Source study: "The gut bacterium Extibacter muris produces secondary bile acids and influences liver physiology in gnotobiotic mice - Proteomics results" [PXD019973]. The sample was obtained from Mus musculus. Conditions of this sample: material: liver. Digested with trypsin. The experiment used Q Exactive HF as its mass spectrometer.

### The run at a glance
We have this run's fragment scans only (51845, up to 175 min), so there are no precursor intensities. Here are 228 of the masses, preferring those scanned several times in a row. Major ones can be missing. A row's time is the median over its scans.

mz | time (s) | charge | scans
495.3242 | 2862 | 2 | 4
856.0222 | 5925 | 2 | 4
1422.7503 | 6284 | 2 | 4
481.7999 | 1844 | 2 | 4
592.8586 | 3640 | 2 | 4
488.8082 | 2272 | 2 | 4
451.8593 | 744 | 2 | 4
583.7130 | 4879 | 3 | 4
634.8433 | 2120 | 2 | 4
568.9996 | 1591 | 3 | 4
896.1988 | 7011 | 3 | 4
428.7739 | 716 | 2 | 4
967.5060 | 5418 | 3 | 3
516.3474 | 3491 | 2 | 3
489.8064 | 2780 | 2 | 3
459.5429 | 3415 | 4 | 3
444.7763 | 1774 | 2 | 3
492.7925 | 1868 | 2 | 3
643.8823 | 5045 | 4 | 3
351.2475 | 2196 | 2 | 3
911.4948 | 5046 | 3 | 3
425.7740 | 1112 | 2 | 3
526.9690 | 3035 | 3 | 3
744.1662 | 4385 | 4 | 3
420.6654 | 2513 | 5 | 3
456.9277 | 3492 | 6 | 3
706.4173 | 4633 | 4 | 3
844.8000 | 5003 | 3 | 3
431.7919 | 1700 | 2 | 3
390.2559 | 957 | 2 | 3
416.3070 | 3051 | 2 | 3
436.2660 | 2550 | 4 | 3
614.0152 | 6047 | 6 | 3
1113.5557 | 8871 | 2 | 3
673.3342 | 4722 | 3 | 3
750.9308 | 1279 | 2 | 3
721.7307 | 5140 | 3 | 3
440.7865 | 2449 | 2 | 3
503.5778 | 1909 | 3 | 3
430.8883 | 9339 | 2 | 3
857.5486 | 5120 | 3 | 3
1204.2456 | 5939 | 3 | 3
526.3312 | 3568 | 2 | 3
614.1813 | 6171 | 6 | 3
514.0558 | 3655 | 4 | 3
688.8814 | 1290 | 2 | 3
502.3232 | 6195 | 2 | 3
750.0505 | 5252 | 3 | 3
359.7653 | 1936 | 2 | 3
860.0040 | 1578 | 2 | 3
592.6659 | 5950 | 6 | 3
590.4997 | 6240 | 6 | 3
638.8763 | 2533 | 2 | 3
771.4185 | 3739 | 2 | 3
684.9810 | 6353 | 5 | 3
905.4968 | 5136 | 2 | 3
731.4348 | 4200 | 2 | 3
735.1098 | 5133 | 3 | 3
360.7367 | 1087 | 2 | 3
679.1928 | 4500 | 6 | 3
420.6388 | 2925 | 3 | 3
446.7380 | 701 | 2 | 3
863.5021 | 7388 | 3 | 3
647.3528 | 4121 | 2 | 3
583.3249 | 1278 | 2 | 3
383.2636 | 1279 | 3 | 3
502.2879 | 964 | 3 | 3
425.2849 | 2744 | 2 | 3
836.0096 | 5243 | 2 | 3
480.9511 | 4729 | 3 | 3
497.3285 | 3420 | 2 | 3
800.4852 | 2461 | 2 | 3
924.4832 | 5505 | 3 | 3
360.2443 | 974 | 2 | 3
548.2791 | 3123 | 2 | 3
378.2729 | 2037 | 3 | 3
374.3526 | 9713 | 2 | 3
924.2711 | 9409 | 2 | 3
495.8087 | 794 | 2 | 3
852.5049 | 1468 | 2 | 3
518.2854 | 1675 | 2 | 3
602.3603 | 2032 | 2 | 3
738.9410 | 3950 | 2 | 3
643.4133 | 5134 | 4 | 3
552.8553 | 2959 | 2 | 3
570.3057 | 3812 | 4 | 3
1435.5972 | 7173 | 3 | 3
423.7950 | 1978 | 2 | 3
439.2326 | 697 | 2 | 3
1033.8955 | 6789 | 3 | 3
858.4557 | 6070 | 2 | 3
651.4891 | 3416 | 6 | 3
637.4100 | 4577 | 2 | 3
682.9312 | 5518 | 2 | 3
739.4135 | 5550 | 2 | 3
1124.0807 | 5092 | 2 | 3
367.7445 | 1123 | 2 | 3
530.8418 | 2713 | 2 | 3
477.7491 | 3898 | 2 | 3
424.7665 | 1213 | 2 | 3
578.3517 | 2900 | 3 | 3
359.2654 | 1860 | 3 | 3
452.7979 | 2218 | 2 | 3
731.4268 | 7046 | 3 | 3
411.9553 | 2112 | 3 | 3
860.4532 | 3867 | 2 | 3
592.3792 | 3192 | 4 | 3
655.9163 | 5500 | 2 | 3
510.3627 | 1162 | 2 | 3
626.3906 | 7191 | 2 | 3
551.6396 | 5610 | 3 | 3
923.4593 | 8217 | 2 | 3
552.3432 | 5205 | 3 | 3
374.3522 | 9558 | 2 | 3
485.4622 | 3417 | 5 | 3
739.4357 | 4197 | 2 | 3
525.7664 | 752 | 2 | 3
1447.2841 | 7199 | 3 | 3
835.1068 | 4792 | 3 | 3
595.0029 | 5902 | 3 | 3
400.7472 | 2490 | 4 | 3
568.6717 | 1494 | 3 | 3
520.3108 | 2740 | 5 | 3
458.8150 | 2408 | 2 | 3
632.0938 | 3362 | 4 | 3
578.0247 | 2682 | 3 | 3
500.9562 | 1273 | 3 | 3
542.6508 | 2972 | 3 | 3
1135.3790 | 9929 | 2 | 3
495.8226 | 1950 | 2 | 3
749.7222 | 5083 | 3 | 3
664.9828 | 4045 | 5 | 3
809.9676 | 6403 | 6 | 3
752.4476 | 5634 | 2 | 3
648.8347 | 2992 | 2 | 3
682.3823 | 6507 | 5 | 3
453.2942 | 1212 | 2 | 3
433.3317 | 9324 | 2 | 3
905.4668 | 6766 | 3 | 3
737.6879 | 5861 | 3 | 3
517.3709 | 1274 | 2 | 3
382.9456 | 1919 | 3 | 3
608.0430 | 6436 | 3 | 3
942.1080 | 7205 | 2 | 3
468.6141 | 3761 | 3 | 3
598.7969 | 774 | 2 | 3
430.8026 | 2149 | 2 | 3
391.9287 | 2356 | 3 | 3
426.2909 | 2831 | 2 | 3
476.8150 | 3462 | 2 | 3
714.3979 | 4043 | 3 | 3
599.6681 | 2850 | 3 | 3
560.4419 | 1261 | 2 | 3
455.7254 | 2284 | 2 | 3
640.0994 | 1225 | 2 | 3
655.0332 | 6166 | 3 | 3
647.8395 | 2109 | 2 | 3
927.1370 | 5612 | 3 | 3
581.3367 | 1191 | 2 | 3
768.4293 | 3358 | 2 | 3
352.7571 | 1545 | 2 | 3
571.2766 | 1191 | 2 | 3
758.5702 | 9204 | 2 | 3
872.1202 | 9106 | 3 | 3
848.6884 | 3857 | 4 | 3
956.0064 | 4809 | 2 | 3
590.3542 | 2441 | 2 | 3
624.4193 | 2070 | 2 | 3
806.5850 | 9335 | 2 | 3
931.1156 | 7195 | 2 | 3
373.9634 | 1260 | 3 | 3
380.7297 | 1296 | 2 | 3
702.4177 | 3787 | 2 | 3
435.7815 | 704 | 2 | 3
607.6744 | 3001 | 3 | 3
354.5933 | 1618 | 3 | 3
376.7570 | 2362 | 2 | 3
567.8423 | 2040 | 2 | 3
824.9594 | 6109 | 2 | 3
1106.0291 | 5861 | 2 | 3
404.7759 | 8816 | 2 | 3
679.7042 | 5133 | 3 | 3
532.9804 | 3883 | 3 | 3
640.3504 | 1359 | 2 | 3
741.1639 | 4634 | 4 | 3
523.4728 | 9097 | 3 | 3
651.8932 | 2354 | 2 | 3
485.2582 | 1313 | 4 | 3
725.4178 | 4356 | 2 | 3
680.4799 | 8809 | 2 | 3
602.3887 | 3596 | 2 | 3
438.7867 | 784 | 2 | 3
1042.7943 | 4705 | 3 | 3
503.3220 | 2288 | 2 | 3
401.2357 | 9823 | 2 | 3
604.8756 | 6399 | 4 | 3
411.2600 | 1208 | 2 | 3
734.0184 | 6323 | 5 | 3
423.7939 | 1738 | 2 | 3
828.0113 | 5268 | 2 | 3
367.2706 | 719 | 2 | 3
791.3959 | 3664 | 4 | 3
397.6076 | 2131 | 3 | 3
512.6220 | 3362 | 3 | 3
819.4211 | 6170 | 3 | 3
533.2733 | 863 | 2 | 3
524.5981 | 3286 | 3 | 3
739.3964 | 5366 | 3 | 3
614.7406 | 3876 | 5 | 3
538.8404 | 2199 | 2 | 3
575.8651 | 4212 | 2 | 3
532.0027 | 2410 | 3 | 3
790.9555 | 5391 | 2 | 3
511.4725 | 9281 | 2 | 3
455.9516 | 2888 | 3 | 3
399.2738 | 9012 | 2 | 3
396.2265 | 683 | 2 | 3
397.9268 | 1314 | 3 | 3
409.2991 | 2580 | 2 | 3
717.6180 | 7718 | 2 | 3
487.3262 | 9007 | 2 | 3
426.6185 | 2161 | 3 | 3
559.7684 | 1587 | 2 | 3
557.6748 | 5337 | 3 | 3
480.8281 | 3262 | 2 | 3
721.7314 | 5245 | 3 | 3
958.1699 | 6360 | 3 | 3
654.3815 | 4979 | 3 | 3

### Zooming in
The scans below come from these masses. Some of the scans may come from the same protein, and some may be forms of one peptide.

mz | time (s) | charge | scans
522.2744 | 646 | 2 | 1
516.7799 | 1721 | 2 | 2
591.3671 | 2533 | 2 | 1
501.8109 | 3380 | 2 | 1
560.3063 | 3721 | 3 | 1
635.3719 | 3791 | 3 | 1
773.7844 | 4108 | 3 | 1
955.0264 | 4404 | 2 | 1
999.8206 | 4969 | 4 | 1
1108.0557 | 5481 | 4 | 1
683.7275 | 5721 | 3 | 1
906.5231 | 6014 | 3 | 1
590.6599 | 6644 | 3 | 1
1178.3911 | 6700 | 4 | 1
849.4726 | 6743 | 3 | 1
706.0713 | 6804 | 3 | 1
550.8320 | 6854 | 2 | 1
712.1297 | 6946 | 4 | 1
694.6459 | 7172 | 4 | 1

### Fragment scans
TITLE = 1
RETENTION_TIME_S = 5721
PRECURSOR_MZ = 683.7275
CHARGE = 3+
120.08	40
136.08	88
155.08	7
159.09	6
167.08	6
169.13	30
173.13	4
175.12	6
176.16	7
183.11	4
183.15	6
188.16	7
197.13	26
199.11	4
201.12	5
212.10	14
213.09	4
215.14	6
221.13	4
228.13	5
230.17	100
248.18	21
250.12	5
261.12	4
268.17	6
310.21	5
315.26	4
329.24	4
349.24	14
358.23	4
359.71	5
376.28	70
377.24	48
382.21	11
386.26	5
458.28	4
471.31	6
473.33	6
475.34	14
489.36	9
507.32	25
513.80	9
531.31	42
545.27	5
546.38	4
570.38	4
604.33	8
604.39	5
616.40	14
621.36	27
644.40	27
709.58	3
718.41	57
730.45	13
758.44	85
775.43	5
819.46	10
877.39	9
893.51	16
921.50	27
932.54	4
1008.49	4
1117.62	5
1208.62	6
Putative peptide: (+229.16)-FPGINYPVLTPNMK(+229.16)
Estimated confidence: 99%
Next best: none found
Protein: Hydroxymethylglutaryl-CoA lyase, mitochondrial (Hmgcl, P38060)
Fragment assignments:
376.28	y1
507.32	y2
621.36	y3
718.41	y4
359.71	y4 2+
819.46	y5
932.54	y6
377.24	b1
531.31	b3
644.40	b4
758.44	b5
921.50	b6
1117.62	b8
604.33	y3-NH3
349.24	a1
616.40	a4
730.45	a5
893.51	a6
155.08	PG internal
169.13	PV-CO internal
197.13	PV internal
199.11	TP internal
212.10	PN internal
215.14	LT internal
228.13	IN internal
261.12	YP internal
268.17	PGI internal
310.21	PVL internal
382.21	PGIN internal
545.27	PGINY internal
120.08	imm. F
136.08	imm. Y
230.17	whole tag

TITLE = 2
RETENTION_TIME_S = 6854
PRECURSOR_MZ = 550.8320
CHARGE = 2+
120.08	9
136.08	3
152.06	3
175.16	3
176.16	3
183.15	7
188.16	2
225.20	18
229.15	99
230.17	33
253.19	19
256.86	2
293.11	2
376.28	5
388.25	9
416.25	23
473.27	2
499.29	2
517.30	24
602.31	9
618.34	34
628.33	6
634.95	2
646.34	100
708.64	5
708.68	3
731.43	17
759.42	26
Putative peptide: (+229.16)-WTELLPL
Estimated confidence: 95%
Next best: none found
Protein: Ribonuclease inhibitor (Rnh1, Q91VI7)
Fragment assignments:
229.15	y2
416.25	b1
517.30	b2
646.34	b3
759.42	b4
499.29	b2-H2O
628.33	b3-H2O
388.25	a1
618.34	a3
731.43	a4
230.17	whole tag

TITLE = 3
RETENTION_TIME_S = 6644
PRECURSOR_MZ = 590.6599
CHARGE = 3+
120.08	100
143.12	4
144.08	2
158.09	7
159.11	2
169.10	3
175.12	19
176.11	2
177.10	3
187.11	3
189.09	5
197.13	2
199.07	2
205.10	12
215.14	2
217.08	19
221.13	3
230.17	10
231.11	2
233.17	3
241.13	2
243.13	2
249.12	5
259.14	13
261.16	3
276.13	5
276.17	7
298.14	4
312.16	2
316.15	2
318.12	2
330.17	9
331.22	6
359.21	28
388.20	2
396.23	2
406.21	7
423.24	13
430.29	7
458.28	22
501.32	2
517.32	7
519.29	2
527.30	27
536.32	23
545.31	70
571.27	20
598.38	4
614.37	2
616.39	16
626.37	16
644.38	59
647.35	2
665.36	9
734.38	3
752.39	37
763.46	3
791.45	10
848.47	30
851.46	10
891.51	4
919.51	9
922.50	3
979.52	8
Putative peptide: (+229.16)-EVSVFGAVSELFTR
Estimated confidence: 99%
Next best: none found
Protein: Hydroxymethylglutaryl-CoA lyase, mitochondrial (Hmgcl, P38060)
Fragment assignments:
175.12	y1
276.17	y2
423.24	y3
536.32	y4
665.36	y5
752.39	y6
851.46	y7
922.50	y8
979.52	y9
359.21	b1
458.28	b2
545.31	b3
644.38	b4
791.45	b5
848.47	b6
919.51	b7
158.09	y1-NH3
259.14	y2-NH3
406.21	y3-NH3
519.29	y4-NH3
647.35	y5-H2O
734.38	y6-H2O
527.30	b3-H2O
626.37	b4-H2O
331.22	a1
430.29	a2
517.32	a3
616.39	a4
763.46	a5
891.51	a7
159.11	VS-CO internal
169.10	VS-H2O internal
177.10	FG-CO internal
187.11	VS internal
189.09	SE-CO internal
199.07	SE-H2O internal
205.10	FG internal
215.14	EL-CO internal
217.08	SE internal
221.13	FT-CO internal
231.11	FT-H2O internal
233.17	LF-CO internal
243.13	EL internal
249.12	FT internal
261.16	LF internal
276.13	FGA internal
298.14	VSE-H2O internal
312.16	SEL-H2O internal
316.15	VSE internal
330.17	SEL internal
120.08	imm. F
230.17	whole tag

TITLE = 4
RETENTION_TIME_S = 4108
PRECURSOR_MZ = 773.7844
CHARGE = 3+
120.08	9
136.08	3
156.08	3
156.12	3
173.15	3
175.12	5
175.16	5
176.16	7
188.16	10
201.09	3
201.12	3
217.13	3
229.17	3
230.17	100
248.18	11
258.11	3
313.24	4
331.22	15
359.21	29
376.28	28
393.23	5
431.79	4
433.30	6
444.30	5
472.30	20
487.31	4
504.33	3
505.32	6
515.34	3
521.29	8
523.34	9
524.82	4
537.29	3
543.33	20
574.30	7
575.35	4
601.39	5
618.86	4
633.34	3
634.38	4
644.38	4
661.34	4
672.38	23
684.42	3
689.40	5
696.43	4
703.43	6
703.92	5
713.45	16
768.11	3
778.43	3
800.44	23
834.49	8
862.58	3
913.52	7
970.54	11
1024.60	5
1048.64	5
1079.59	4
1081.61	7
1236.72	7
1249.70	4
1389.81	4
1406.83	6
Putative peptide: (+229.16)-ELAEQLGLSTGEK(+229.16)EK(+229.16)
Estimated confidence: 99%
Next best: none found
Protein: Eukaryotic translation initiation factor 3 subunit G (Eif3g, Q9Z1D1)
Fragment assignments:
376.28	y1
505.32	y2
862.58	y3
431.79	y3 2+
1048.64	y5
524.82	y5 2+
575.35	y6 2+
1236.72	y7
618.86	y7 2+
1406.83	y9
703.92	y9 2+
359.21	b1
472.30	b2
543.33	b3
672.38	b4
800.44	b5
913.52	b6
970.54	b7
487.31	y2-H2O
1389.81	y9-NH3
331.22	a1
444.30	a2
515.34	a3
644.38	a4
768.11	prec-NH3 3+
201.09	AE internal
201.12	LS internal
258.11	EQ internal
230.17	whole tag

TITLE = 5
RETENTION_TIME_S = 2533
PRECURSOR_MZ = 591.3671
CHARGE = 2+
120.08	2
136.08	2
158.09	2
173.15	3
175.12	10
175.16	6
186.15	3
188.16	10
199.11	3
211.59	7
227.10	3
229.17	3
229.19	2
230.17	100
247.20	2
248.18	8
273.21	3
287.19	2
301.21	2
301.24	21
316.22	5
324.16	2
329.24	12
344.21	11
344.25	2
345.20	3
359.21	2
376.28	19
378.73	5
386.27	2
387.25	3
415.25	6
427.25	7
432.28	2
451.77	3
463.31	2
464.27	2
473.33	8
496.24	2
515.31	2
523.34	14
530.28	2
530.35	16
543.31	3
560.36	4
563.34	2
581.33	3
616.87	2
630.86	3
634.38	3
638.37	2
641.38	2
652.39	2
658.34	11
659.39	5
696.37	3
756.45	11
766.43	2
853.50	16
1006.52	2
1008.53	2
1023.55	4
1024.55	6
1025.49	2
Putative peptide: (+229.16)-VPPEGPK(+229.16)
Estimated confidence: 99%
Next best: none found
Protein: BAG family molecular chaperone regulator 3 (Bag3, Q9JLV1)
Fragment assignments:
376.28	y1
473.33	y2
530.35	y3
659.39	y4
756.45	y5
378.73	y5 2+
853.50	y6
427.25	y6 2+
329.24	b1
523.34	b3
652.39	b4
641.38	y4-H2O
634.38	b4-H2O
301.24	a1
324.16	PPE internal
230.17	whole tag

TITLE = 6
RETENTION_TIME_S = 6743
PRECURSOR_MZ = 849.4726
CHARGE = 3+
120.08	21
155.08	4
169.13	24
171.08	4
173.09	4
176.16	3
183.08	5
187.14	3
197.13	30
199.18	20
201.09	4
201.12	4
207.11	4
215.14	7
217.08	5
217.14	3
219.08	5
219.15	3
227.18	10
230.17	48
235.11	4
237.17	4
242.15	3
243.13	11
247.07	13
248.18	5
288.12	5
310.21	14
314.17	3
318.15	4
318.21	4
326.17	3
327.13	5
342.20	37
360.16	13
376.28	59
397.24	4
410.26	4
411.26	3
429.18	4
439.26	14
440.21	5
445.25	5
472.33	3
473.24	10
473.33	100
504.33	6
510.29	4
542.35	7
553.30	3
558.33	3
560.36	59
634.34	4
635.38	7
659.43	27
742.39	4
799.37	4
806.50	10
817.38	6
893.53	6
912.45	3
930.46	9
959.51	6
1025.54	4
Putative peptide: LIDMLSEAGLPVIEATSFVSPK(+229.16)
Estimated confidence: 90%
Next best: none found
Protein: Hydroxymethylglutaryl-CoA lyase, mitochondrial (Hmgcl, P38060)
Fragment assignments:
376.28	y1
473.33	y2
237.17	y2 2+
560.36	y3
659.43	y4
806.50	y5
893.53	y6
227.18	b2
342.20	b3
473.24	b4
930.46	b9
542.35	y3-H2O
912.45	b9-H2O
1025.54	b10-H2O
199.18	a2
445.25	a4
155.08	AT-H2O internal
169.13	PV-CO internal
173.09	AT internal
183.08	EA-H2O internal
197.13	PV internal
201.09	EA internal
201.12	LS internal
207.11	SF-CO internal
215.14	IE-CO internal
217.08	SE internal
219.08	DM-CO internal
235.11	SF internal
242.15	AGL internal
243.13	IE internal
247.07	DM internal
288.12	SEA internal
310.21	LPV internal
314.17	IEA internal
360.16	IDM internal
439.26	PVIE internal
510.29	PVIEA internal
120.08	imm. F
230.17	whole tag

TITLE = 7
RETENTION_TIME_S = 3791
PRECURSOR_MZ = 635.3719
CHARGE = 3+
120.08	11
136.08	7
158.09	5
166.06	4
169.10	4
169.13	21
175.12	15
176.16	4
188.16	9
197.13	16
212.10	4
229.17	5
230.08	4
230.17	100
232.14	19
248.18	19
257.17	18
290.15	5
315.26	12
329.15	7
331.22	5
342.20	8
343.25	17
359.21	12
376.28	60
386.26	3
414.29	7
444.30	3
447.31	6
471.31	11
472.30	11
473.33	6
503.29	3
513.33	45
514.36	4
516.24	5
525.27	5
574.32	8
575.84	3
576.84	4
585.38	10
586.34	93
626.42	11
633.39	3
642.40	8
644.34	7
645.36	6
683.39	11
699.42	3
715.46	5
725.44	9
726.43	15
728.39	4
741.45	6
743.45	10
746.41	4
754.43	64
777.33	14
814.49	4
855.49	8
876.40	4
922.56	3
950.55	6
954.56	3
Putative peptide: (+229.16)-LAGDPAPVVNDIHK(+229.16)
Estimated confidence: 99%
Next best: none found
Protein: Dystroglycan 1 (Dag1, Q62165)
Fragment assignments:
376.28	y1
513.33	y2
257.17	y2 2+
626.42	y3
741.45	y4
855.49	y5
954.56	y6
575.84	y8 2+
343.25	b1
414.29	b2
471.31	b3
586.34	b4
683.39	b5
754.43	b6
950.55	b8
315.26	a1
726.43	a6
922.56	a8
169.10	PA internal
169.13	PV-CO internal
197.13	PV internal
230.08	ND internal
329.15	VND internal
525.27	PVVND internal
230.17	whole tag
Probably mixed in: (+229.16)-EILGTAQSVGC(+57.02)NVDGR [z=3] - y1 175.12, y2 232.14, b2 472.30, b3 585.38, b4 642.40, b5 743.45, y7 777.33, b6 814.49, y8 876.40

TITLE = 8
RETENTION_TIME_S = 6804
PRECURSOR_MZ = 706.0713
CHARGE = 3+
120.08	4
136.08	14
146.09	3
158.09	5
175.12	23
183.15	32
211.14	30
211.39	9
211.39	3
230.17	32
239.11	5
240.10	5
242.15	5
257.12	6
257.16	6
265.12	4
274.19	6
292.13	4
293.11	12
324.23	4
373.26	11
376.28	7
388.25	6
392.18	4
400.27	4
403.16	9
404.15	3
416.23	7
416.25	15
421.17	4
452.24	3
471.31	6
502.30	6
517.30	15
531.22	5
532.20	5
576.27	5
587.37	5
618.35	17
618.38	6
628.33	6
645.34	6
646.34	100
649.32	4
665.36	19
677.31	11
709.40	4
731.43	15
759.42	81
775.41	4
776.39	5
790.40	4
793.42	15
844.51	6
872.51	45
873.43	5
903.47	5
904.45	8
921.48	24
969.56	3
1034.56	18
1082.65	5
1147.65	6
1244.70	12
Against scan 2, this peptide measures about 1015.54 Da heavier. The peaks in common include scan 2's b1, b2, b3 and b4. Shifted by that mass: scan 2's y2 to 1244.70 (y10 here).
Putative peptide: (+229.16)-WTELLPLIQQYEVVR
Estimated confidence: 99%
Next best: none found
Protein: Ribonuclease inhibitor (Rnh1, Q91VI7)
Fragment assignments:
175.12	y1
274.19	y2
373.26	y3
502.30	y4
665.36	y5
793.42	y6
921.48	y7
1034.56	y8
1147.65	y9
1244.70	y10
416.25	b1
517.30	b2
646.34	b3
759.42	b4
872.51	b5
969.56	b6
1082.65	b7
158.09	y1-NH3
257.16	y2-NH3
775.41	y6-H2O
776.39	y6-NH3
903.47	y7-H2O
904.45	y7-NH3
452.24	y7-H2O 2+
628.33	b3-H2O
388.25	a1
618.35	a3
731.43	a4
844.51	a5
183.15	LP-CO internal
211.14	LP internal
242.15	IQ internal
257.12	QQ internal
265.12	YE-CO internal
292.13	QY internal
293.11	YE internal
324.23	LLP internal
392.18	YEV internal
403.16	QYE-H2O internal
421.17	QYE internal
136.08	imm. Y
230.17	whole tag

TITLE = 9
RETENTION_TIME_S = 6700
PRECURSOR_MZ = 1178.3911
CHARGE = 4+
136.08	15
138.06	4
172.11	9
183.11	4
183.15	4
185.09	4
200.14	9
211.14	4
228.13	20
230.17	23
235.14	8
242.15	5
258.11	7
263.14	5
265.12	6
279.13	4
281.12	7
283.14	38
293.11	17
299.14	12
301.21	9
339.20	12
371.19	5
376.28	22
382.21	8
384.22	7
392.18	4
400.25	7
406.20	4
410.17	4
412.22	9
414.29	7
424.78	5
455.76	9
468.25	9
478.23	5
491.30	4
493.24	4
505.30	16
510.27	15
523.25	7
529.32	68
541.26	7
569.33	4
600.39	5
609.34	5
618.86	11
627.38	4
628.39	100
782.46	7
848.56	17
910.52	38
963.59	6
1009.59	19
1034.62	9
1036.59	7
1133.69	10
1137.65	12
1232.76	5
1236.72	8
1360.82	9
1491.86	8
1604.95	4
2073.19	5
Putative peptide: (+229.16)-AIDVPGQVQVYELQPSNLEAEQPLQEIMGAVVADK(+229.16)DK(+229.16) selected as M+1
Estimated confidence: 90%
Next best: none found
Protein: BAG family molecular chaperone regulator 3 (Bag3, Q9JLV1)
Fragment assignments:
376.28	y1
491.30	y2
848.56	y3
424.78	y3 2+
963.59	y4
1034.62	y5
1133.69	y6
1232.76	y7
1360.82	y9
1491.86	y10
1604.95	y11
1036.59	y15 2+
301.21	b1
414.29	b2
529.32	b3
628.39	b4
782.46	b6
910.52	b7
1009.59	b8
1137.65	b9
1236.72	b10
600.39	a4
183.15	PL-CO internal
185.09	PS internal
200.14	QV-CO internal
211.14	PL internal
228.13	QV internal
235.14	VY-CO internal
242.15	LQ internal
258.11	EQ internal
263.14	VY internal
265.12	YE-CO internal
281.12	PSN-H2O internal
283.14	PGQ internal
293.11	YE internal
299.14	PSN internal
339.20	LQP internal
371.19	ELQ internal
382.21	VPGQ internal
392.18	VYE internal
406.20	YEL internal
412.22	PSNL internal
468.25	ELQP internal
510.27	PGQVQ internal
541.26	PSNLE internal
609.34	PGQVQV internal
136.08	imm. Y
230.17	whole tag

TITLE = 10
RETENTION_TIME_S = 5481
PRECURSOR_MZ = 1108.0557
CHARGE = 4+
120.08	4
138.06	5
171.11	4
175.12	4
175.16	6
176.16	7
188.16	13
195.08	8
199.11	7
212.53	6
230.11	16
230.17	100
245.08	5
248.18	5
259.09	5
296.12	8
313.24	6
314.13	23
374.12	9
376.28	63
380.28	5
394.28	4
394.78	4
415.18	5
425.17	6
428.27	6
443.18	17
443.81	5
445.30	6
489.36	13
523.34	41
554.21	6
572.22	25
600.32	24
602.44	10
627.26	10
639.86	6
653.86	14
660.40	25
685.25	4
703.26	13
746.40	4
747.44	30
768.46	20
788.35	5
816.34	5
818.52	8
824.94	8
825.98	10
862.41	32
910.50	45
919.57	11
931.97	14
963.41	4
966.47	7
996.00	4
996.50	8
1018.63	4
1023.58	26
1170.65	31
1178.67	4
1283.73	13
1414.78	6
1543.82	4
Putative peptide: (+229.16)-PTGDFDSK(+229.16)PSWADQVEEEGEDDK(+229.16)C(+57.02)VTSELLK(+229.16) selected as M+1
Estimated confidence: 60%
Next best: (+229.16)-PTGDFDSK(+229.16)PSWADQ(+0.98)VEEEGEDDK(+229.16)C(+57.02)VTSELLK(+229.16) 25%
The extra dalton could be deamidation or an isotope peak.
Protein: Eukaryotic translation initiation factor 3 subunit G (Eif3g, Q9Z1D1), if the peptide is right
Fragment assignments (top candidate):
376.28	y1
489.36	y2
602.44	y3
818.52	y5
919.57	y6
1018.63	y7
1178.67	y8
768.46	y9 2+
825.98	y10 2+
428.27	b2
600.32	b4
862.41	b6
653.86	b8 2+
931.97	b13 2+
996.00	b14 2+
120.08	imm. F
230.17	whole tag
996.50	b14 2+ 13C

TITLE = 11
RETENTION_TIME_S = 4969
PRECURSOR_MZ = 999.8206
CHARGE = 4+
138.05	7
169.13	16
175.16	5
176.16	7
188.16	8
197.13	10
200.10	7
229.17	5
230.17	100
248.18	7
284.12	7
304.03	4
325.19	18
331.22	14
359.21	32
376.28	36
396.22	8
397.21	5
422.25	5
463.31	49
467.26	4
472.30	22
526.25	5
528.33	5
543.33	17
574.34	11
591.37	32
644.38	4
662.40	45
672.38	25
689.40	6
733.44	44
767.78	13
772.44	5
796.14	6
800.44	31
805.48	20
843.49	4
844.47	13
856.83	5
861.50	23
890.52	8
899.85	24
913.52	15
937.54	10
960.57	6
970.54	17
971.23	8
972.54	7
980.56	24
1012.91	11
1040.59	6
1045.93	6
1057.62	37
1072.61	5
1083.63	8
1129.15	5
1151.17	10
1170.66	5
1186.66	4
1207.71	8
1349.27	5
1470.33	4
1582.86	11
Relative to scan 4, the neutral mass is about 1676.92 Da heavier. Shared peaks include that scan's b1, b2, b3, b4, b5, b6, b7 and y1.
Putative peptide: (+229.16)-ELAEQLGLSTGEK(+229.16)EK(+229.16)LPGELEPVQAAQSK(+229.16)
Estimated confidence: 99%
Next best: none found
Protein: Eukaryotic translation initiation factor 3 subunit G (Eif3g, Q9Z1D1)
Fragment assignments:
376.28	y1
463.31	y2
591.37	y3
662.40	y4
733.44	y5
861.50	y6
960.57	y7
1057.62	y8
1186.66	y9
1582.86	y13
359.21	b1
472.30	b2
543.33	b3
672.38	b4
800.44	b5
913.52	b6
970.54	b7
1083.63	b8
1170.66	b9
972.54	b14 2+
1151.17	b15 2+
767.78	b15 3+
1207.71	b16 2+
805.48	b16 3+
856.83	b18 3+
1349.27	b19 2+
899.85	b19 3+
937.54	b20 3+
1470.33	b21 2+
980.56	b21 3+
1012.91	b22 3+
1045.93	b23 3+
574.34	y3-NH3
843.49	y6-H2O
844.47	y6-NH3
422.25	y6-H2O 2+
1040.59	y8-NH3
331.22	a1
644.38	a4
772.44	a5
169.13	PV-CO internal
197.13	PV internal
200.10	QA internal
284.12	PGE internal
325.19	PVQ internal
396.22	PVQA internal
397.21	LPGE internal
467.26	PVQAA internal
526.25	PGELE internal
230.17	whole tag

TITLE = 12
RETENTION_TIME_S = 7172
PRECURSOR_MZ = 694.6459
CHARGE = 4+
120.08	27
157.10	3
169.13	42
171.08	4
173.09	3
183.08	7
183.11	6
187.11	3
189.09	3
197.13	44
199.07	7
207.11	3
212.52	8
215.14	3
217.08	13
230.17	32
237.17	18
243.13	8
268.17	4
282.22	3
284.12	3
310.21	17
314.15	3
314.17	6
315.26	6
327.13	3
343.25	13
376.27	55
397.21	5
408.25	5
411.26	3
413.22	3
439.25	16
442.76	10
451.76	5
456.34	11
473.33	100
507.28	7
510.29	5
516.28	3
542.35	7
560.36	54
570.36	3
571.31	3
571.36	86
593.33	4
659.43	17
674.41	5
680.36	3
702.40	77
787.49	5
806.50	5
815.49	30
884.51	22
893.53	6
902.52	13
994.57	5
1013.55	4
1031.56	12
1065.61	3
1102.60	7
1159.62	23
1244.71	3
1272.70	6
Compared with scan 6, the neutral mass is about 229.16 Da heavier. Recurring here: scan 6's y1, y2, y2 2+, y3, y4, y5 and y6. Shifted by that mass: scan 6's b2 to 456.34, b3 to 571.36, b4 to 702.40, b9 to 1159.62.
Putative peptide: (+229.16)-LIDMLSEAGLPVIEATSFVSPK(+229.16)
Estimated confidence: 99%
Next best: none found
Protein: Hydroxymethylglutaryl-CoA lyase, mitochondrial (Hmgcl, P38060)
Fragment assignments:
376.27	y1
473.33	y2
237.17	y2 2+
560.36	y3
659.43	y4
806.50	y5
893.53	y6
994.57	y7
1065.61	y8
343.25	b1
456.34	b2
571.36	b3
702.40	b4
815.49	b5
902.52	b6
1031.56	b7
1102.60	b8
1159.62	b9
1272.70	b10
542.35	y3-H2O
884.51	b6-H2O
1013.55	b7-H2O
315.26	a1
674.41	a4
787.49	a5
1244.71	a10
169.13	PV-CO internal
171.08	TS-H2O internal
173.09	AT internal
187.11	VS internal
189.09	TS internal
197.13	PV internal
199.07	SE-H2O internal
215.14	IE-CO internal
217.08	SE internal
243.13	IE internal
268.17	GLP internal
310.21	LPV internal
314.17	IEA internal
439.25	PVIE internal
510.29	PVIEA internal
120.08	imm. F
230.17	whole tag

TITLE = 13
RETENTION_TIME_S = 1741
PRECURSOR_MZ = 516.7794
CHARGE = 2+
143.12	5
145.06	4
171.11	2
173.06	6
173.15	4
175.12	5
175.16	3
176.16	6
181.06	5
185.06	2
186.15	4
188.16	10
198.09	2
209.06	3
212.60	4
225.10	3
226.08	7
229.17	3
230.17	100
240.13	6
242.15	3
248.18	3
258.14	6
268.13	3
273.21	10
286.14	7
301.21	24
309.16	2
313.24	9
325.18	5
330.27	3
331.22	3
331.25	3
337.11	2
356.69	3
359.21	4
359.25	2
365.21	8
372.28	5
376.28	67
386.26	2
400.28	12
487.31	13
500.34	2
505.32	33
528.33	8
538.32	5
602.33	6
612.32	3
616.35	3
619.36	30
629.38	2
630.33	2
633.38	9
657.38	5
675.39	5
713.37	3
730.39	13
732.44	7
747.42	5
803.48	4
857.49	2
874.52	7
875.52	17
Putative peptide: DGLQNEK(+229.16)
Estimated confidence: 98%
Next best: none found
Protein: Hydroxymethylglutaryl-CoA lyase, mitochondrial (Hmgcl, P38060) (or a close relative)
Fragment assignments:
376.28	y1
505.32	y2
619.36	y3
747.42	y4
173.06	b2
286.14	b3
359.25	y1-NH3
487.31	y2-H2O
602.33	y3-NH3
730.39	y4-NH3
365.21	y4-H2O 2+
268.13	b3-H2O
145.06	a2
258.14	a3
230.17	whole tag

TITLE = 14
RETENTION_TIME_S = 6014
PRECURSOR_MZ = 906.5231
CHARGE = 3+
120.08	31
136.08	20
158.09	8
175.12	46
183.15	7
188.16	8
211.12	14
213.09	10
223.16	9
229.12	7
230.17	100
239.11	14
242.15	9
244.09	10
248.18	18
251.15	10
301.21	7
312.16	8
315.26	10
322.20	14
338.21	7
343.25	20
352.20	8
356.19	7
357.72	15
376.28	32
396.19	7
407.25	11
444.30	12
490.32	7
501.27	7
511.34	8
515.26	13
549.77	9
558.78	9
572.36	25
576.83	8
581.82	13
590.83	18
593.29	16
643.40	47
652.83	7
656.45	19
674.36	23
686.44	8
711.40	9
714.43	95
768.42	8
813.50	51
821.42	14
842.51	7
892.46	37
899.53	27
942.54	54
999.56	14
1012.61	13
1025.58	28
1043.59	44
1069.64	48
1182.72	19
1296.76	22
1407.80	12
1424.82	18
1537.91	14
Putative peptide: (+229.16)-LTQAAVETHLQNLGLGGELLLAAR
Estimated confidence: 99%
Next best: none found
Protein: Atypical kinase COQ8A, mitochondrial (Coq8a, Q60936)
Fragment assignments:
175.12	y1
656.45	y6
842.51	y8
899.53	y9
1012.61	y10
1069.64	y11
1182.72	y12
1296.76	y13
1424.82	y14
1537.91	y15
343.25	b1
444.30	b2
572.36	b3
643.40	b4
714.43	b5
813.50	b6
942.54	b7
1043.59	b8
590.83	b9 2+
711.40	b11 2+
768.42	b12 2+
158.09	y1-NH3
1407.80	y14-NH3
1025.58	b8-H2O
581.82	b9-H2O 2+
315.26	a1
686.44	a5
211.12	TH-CO internal
223.16	HL-CO internal
229.12	VE internal
239.11	TH internal
242.15	LQ internal
244.09	GGE internal
251.15	HL internal
352.20	THL internal
356.19	LQN internal
230.17	whole tag

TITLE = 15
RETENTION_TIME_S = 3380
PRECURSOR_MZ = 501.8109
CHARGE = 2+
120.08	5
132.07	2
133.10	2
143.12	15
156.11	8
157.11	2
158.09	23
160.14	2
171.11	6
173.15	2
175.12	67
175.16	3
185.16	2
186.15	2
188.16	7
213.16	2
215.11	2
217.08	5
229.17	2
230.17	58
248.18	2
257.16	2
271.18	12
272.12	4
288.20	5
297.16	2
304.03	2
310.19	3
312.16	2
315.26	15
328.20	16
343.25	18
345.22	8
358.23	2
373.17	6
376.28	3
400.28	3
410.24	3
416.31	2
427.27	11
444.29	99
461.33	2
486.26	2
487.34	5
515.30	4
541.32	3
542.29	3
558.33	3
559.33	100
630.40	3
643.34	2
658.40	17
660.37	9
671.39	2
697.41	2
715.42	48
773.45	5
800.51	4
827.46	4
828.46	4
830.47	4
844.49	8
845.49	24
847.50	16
Putative peptide: (+229.16)-LTDVGIR
Estimated confidence: 99%
Next best: none found
Protein: Long-chain specific acyl-CoA dehydrogenase, mitochondrial (Acadl, P51174) (or a close relative)
Fragment assignments:
175.12	y1
288.20	y2
345.22	y3
444.29	y4
660.37	y6
343.25	b1
559.33	b3
658.40	b4
715.42	b5
157.11	y1-H2O
158.09	y1-NH3
271.18	y2-NH3
328.20	y3-NH3
427.27	y4-NH3
542.29	y5-NH3
643.34	y6-NH3
541.32	b3-H2O
697.41	b5-H2O
315.26	a1
416.31	a2
630.40	a4
143.12	GI-CO internal
171.11	GI internal
217.08	TD internal
272.12	DVG internal
373.17	TDVG internal
230.17	whole tag

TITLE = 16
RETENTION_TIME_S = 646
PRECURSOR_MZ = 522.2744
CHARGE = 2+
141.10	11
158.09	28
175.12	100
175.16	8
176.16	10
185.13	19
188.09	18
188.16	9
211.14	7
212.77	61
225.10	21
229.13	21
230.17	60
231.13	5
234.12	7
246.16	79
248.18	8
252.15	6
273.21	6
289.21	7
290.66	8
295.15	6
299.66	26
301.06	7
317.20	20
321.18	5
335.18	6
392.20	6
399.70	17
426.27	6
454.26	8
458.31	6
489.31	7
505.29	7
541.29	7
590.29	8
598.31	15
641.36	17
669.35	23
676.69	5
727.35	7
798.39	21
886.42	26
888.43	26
Putative peptide: (+229.16)-SHSGAEAR
Estimated confidence: 99%
Next best: none found
Protein: Long-chain specific acyl-CoA dehydrogenase, mitochondrial (Acadl, P51174)
Fragment assignments:
175.12	y1
246.16	y2
590.29	y6
727.35	y7
317.20	b1
454.26	b2
541.29	b3
598.31	b4
299.66	b4 2+
669.35	b5
335.18	b5 2+
798.39	b6
399.70	b6 2+
158.09	y1-NH3
229.13	y2-NH3
290.66	b4-H2O 2+
289.21	a1
426.27	a2
641.36	a5
225.10	HS internal
230.17	whole tag

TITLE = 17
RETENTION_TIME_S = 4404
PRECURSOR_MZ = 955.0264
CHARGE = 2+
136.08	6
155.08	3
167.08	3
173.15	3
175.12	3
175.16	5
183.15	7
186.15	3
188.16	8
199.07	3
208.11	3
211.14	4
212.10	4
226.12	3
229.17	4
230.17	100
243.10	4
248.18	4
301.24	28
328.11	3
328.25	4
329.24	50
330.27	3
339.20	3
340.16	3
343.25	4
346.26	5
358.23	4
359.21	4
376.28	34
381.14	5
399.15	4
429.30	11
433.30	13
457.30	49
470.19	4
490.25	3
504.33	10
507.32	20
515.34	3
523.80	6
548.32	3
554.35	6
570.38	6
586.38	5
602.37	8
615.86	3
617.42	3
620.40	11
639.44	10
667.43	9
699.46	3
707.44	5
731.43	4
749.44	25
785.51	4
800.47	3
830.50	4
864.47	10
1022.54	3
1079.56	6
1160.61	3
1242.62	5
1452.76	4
Putative peptide: (+229.16)-VQPIYGGTN(+0.98)EIMK(+229.16)
Estimated confidence: 99%
Next best: none found
Protein: Long-chain specific acyl-CoA dehydrogenase, mitochondrial (Acadl, P51174)
Fragment assignments:
376.28	y1
507.32	y2
620.40	y3
749.44	y4
864.47	y5
1022.54	y7
1079.56	y8
1242.62	y9
1452.76	y11
329.24	b1
457.30	b2
554.35	b3
667.43	b4
830.50	b5
1160.61	b9
731.43	y4-H2O
301.24	a1
429.30	a2
639.44	a4
183.15	PI-CO internal
211.14	PI internal
226.12	QP internal
339.20	QPI internal
136.08	imm. Y
230.17	whole tag

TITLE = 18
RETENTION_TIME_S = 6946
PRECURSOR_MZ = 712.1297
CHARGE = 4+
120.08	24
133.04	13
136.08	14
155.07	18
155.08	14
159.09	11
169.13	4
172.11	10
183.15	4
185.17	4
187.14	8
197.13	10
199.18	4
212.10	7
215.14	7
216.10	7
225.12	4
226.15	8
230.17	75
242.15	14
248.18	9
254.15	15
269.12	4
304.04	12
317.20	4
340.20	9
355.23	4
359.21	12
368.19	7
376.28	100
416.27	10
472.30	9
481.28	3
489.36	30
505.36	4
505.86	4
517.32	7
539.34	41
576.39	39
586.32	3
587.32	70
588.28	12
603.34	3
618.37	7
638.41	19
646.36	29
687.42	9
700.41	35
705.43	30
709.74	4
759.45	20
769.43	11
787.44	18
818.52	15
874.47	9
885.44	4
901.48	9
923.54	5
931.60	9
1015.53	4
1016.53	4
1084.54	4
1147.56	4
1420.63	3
Putative peptide: (+229.16)-ELDLSNNC(+57.02)MGGPGVLQLLESLK(+229.16)
Estimated confidence: 90%
Next best: none found
Protein: Ribonuclease inhibitor (Rnh1, Q91VI7)
Fragment assignments:
376.28	y1
489.36	y2
576.39	y3
705.43	y4
818.52	y5
931.60	y6
359.21	b1
472.30	b2
587.32	b3
700.41	b4
787.44	b5
901.48	b6
1015.53	b7
1420.63	b11
687.42	y4-H2O
769.43	b5-H2O
759.45	a5
155.08	GP internal
212.10	GGP internal
242.15	LQ internal
254.15	PGV internal
269.12	GGPG internal
355.23	LQL internal
133.04	imm. C(cam)
230.17	whole tag
1016.53	b7 13C

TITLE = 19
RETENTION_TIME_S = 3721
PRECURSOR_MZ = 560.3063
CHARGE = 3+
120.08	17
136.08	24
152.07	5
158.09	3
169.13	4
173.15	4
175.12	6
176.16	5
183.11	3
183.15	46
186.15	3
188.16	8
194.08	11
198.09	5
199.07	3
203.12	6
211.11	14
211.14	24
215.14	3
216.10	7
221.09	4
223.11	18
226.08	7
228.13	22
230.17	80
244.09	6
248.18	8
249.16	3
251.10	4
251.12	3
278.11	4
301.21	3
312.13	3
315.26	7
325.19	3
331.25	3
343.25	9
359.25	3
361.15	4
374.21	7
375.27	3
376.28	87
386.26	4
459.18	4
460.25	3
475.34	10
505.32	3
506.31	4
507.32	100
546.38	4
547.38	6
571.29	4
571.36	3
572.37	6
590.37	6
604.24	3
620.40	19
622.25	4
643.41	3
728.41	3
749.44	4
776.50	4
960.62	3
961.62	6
Relative to scan 17, this peptide measures about 230.14 Da lighter. Recurring here: that scan's y1, y2, y3 and y4.
Putative peptide: VQPIYGGTNEIMK(+229.16)
Estimated confidence: 99%
Next best: none found
Protein: Long-chain specific acyl-CoA dehydrogenase, mitochondrial (Acadl, P51174)
Fragment assignments:
376.28	y1
507.32	y2
620.40	y3
749.44	y4
228.13	b2
325.19	b3
359.25	y1-NH3
211.11	b2-NH3
198.09	GGT-H2O internal
216.10	GGT internal
278.11	YGG internal
374.21	PIY internal
136.08	imm. Y
230.17	whole tag

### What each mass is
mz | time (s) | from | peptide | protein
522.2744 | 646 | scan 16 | (+229.16)-SHSGAEAR | Acadl
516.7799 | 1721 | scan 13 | DGLQNEK(+229.16) | Hmgcl (or a close relative)
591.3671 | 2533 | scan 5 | (+229.16)-VPPEGPK(+229.16) | Bag3
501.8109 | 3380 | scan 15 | (+229.16)-LTDVGIR | Acadl (or a close relative)
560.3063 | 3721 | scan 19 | VQPIYGGTNEIMK(+229.16) | Acadl
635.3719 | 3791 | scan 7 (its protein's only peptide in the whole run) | (+229.16)-LAGDPAPVVNDIHK(+229.16) | Dag1 (rests on one peptide)
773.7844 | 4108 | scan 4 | (+229.16)-ELAEQLGLSTGEK(+229.16)EK(+229.16) | Eif3g
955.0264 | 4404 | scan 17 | (+229.16)-VQPIYGGTN(+0.98)EIMK(+229.16) | Acadl
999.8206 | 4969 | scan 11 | (+229.16)-ELAEQLGLSTGEK(+229.16)EK(+229.16)LPGELEPVQAAQSK(+229.16) | Eif3g
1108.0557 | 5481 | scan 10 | (+229.16)-PTGDFDSK(+229.16)PSWADQVEEEGEDDK(+229.16)C(+57.02)VTSELLK(+229.16) selected as M+1 (uncertain) | Eif3g, if the peptide is right
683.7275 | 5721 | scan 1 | (+229.16)-FPGINYPVLTPNMK(+229.16) | Hmgcl
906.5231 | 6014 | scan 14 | (+229.16)-LTQAAVETHLQNLGLGGELLLAAR | Coq8a
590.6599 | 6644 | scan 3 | (+229.16)-EVSVFGAVSELFTR | Hmgcl
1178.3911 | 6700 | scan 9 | (+229.16)-AIDVPGQVQVYELQPSNLEAEQPLQEIMGAVVADK(+229.16)DK(+229.16) selected as M+1 | Bag3
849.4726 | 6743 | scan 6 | LIDMLSEAGLPVIEATSFVSPK(+229.16) | Hmgcl
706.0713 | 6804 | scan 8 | (+229.16)-WTELLPLIQQYEVVR | Rnh1
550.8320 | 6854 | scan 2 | (+229.16)-WTELLPL | Rnh1
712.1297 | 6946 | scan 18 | (+229.16)-ELDLSNNC(+57.02)MGGPGVLQLLESLK(+229.16) | Rnh1
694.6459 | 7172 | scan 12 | (+229.16)-LIDMLSEAGLPVIEATSFVSPK(+229.16) | Hmgcl

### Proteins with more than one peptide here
- Scans 1, 3, 6, 12 and 13: 4 peptides of Hydroxymethylglutaryl-CoA lyase, mitochondrial (Hmgcl, P38060). These scans cover residues 42-48, 59-80, 98-111 and 123-136 of its 325 residues. 1 of the peptides could also come from a close relative.
- Scans 2, 8 and 18: 3 peptides of Ribonuclease inhibitor (Rnh1, Q91VI7). These scans cover residues 15-29 and 397-418 of its 456 residues.
- Scans 4 and 11: 2 peptides of Eukaryotic translation initiation factor 3 subunit G (Eif3g, Q9Z1D1). These scans cover residues 181-209 of its 320 residues. Scan 10 may belong here too.
- Scans 5 and 9: 2 peptides of BAG family molecular chaperone regulator 3 (Bag3, Q9JLV1). These scans cover residues 56-62 and 503-539 of its 577 residues.
- Scans 15, 16, 17 and 19: 3 peptides of Long-chain specific acyl-CoA dehydrogenase, mitochondrial (Acadl, P51174). These scans cover residues 28-35, 44-50 and 407-419 of its 430 residues. 1 of the peptides could also come from a close relative.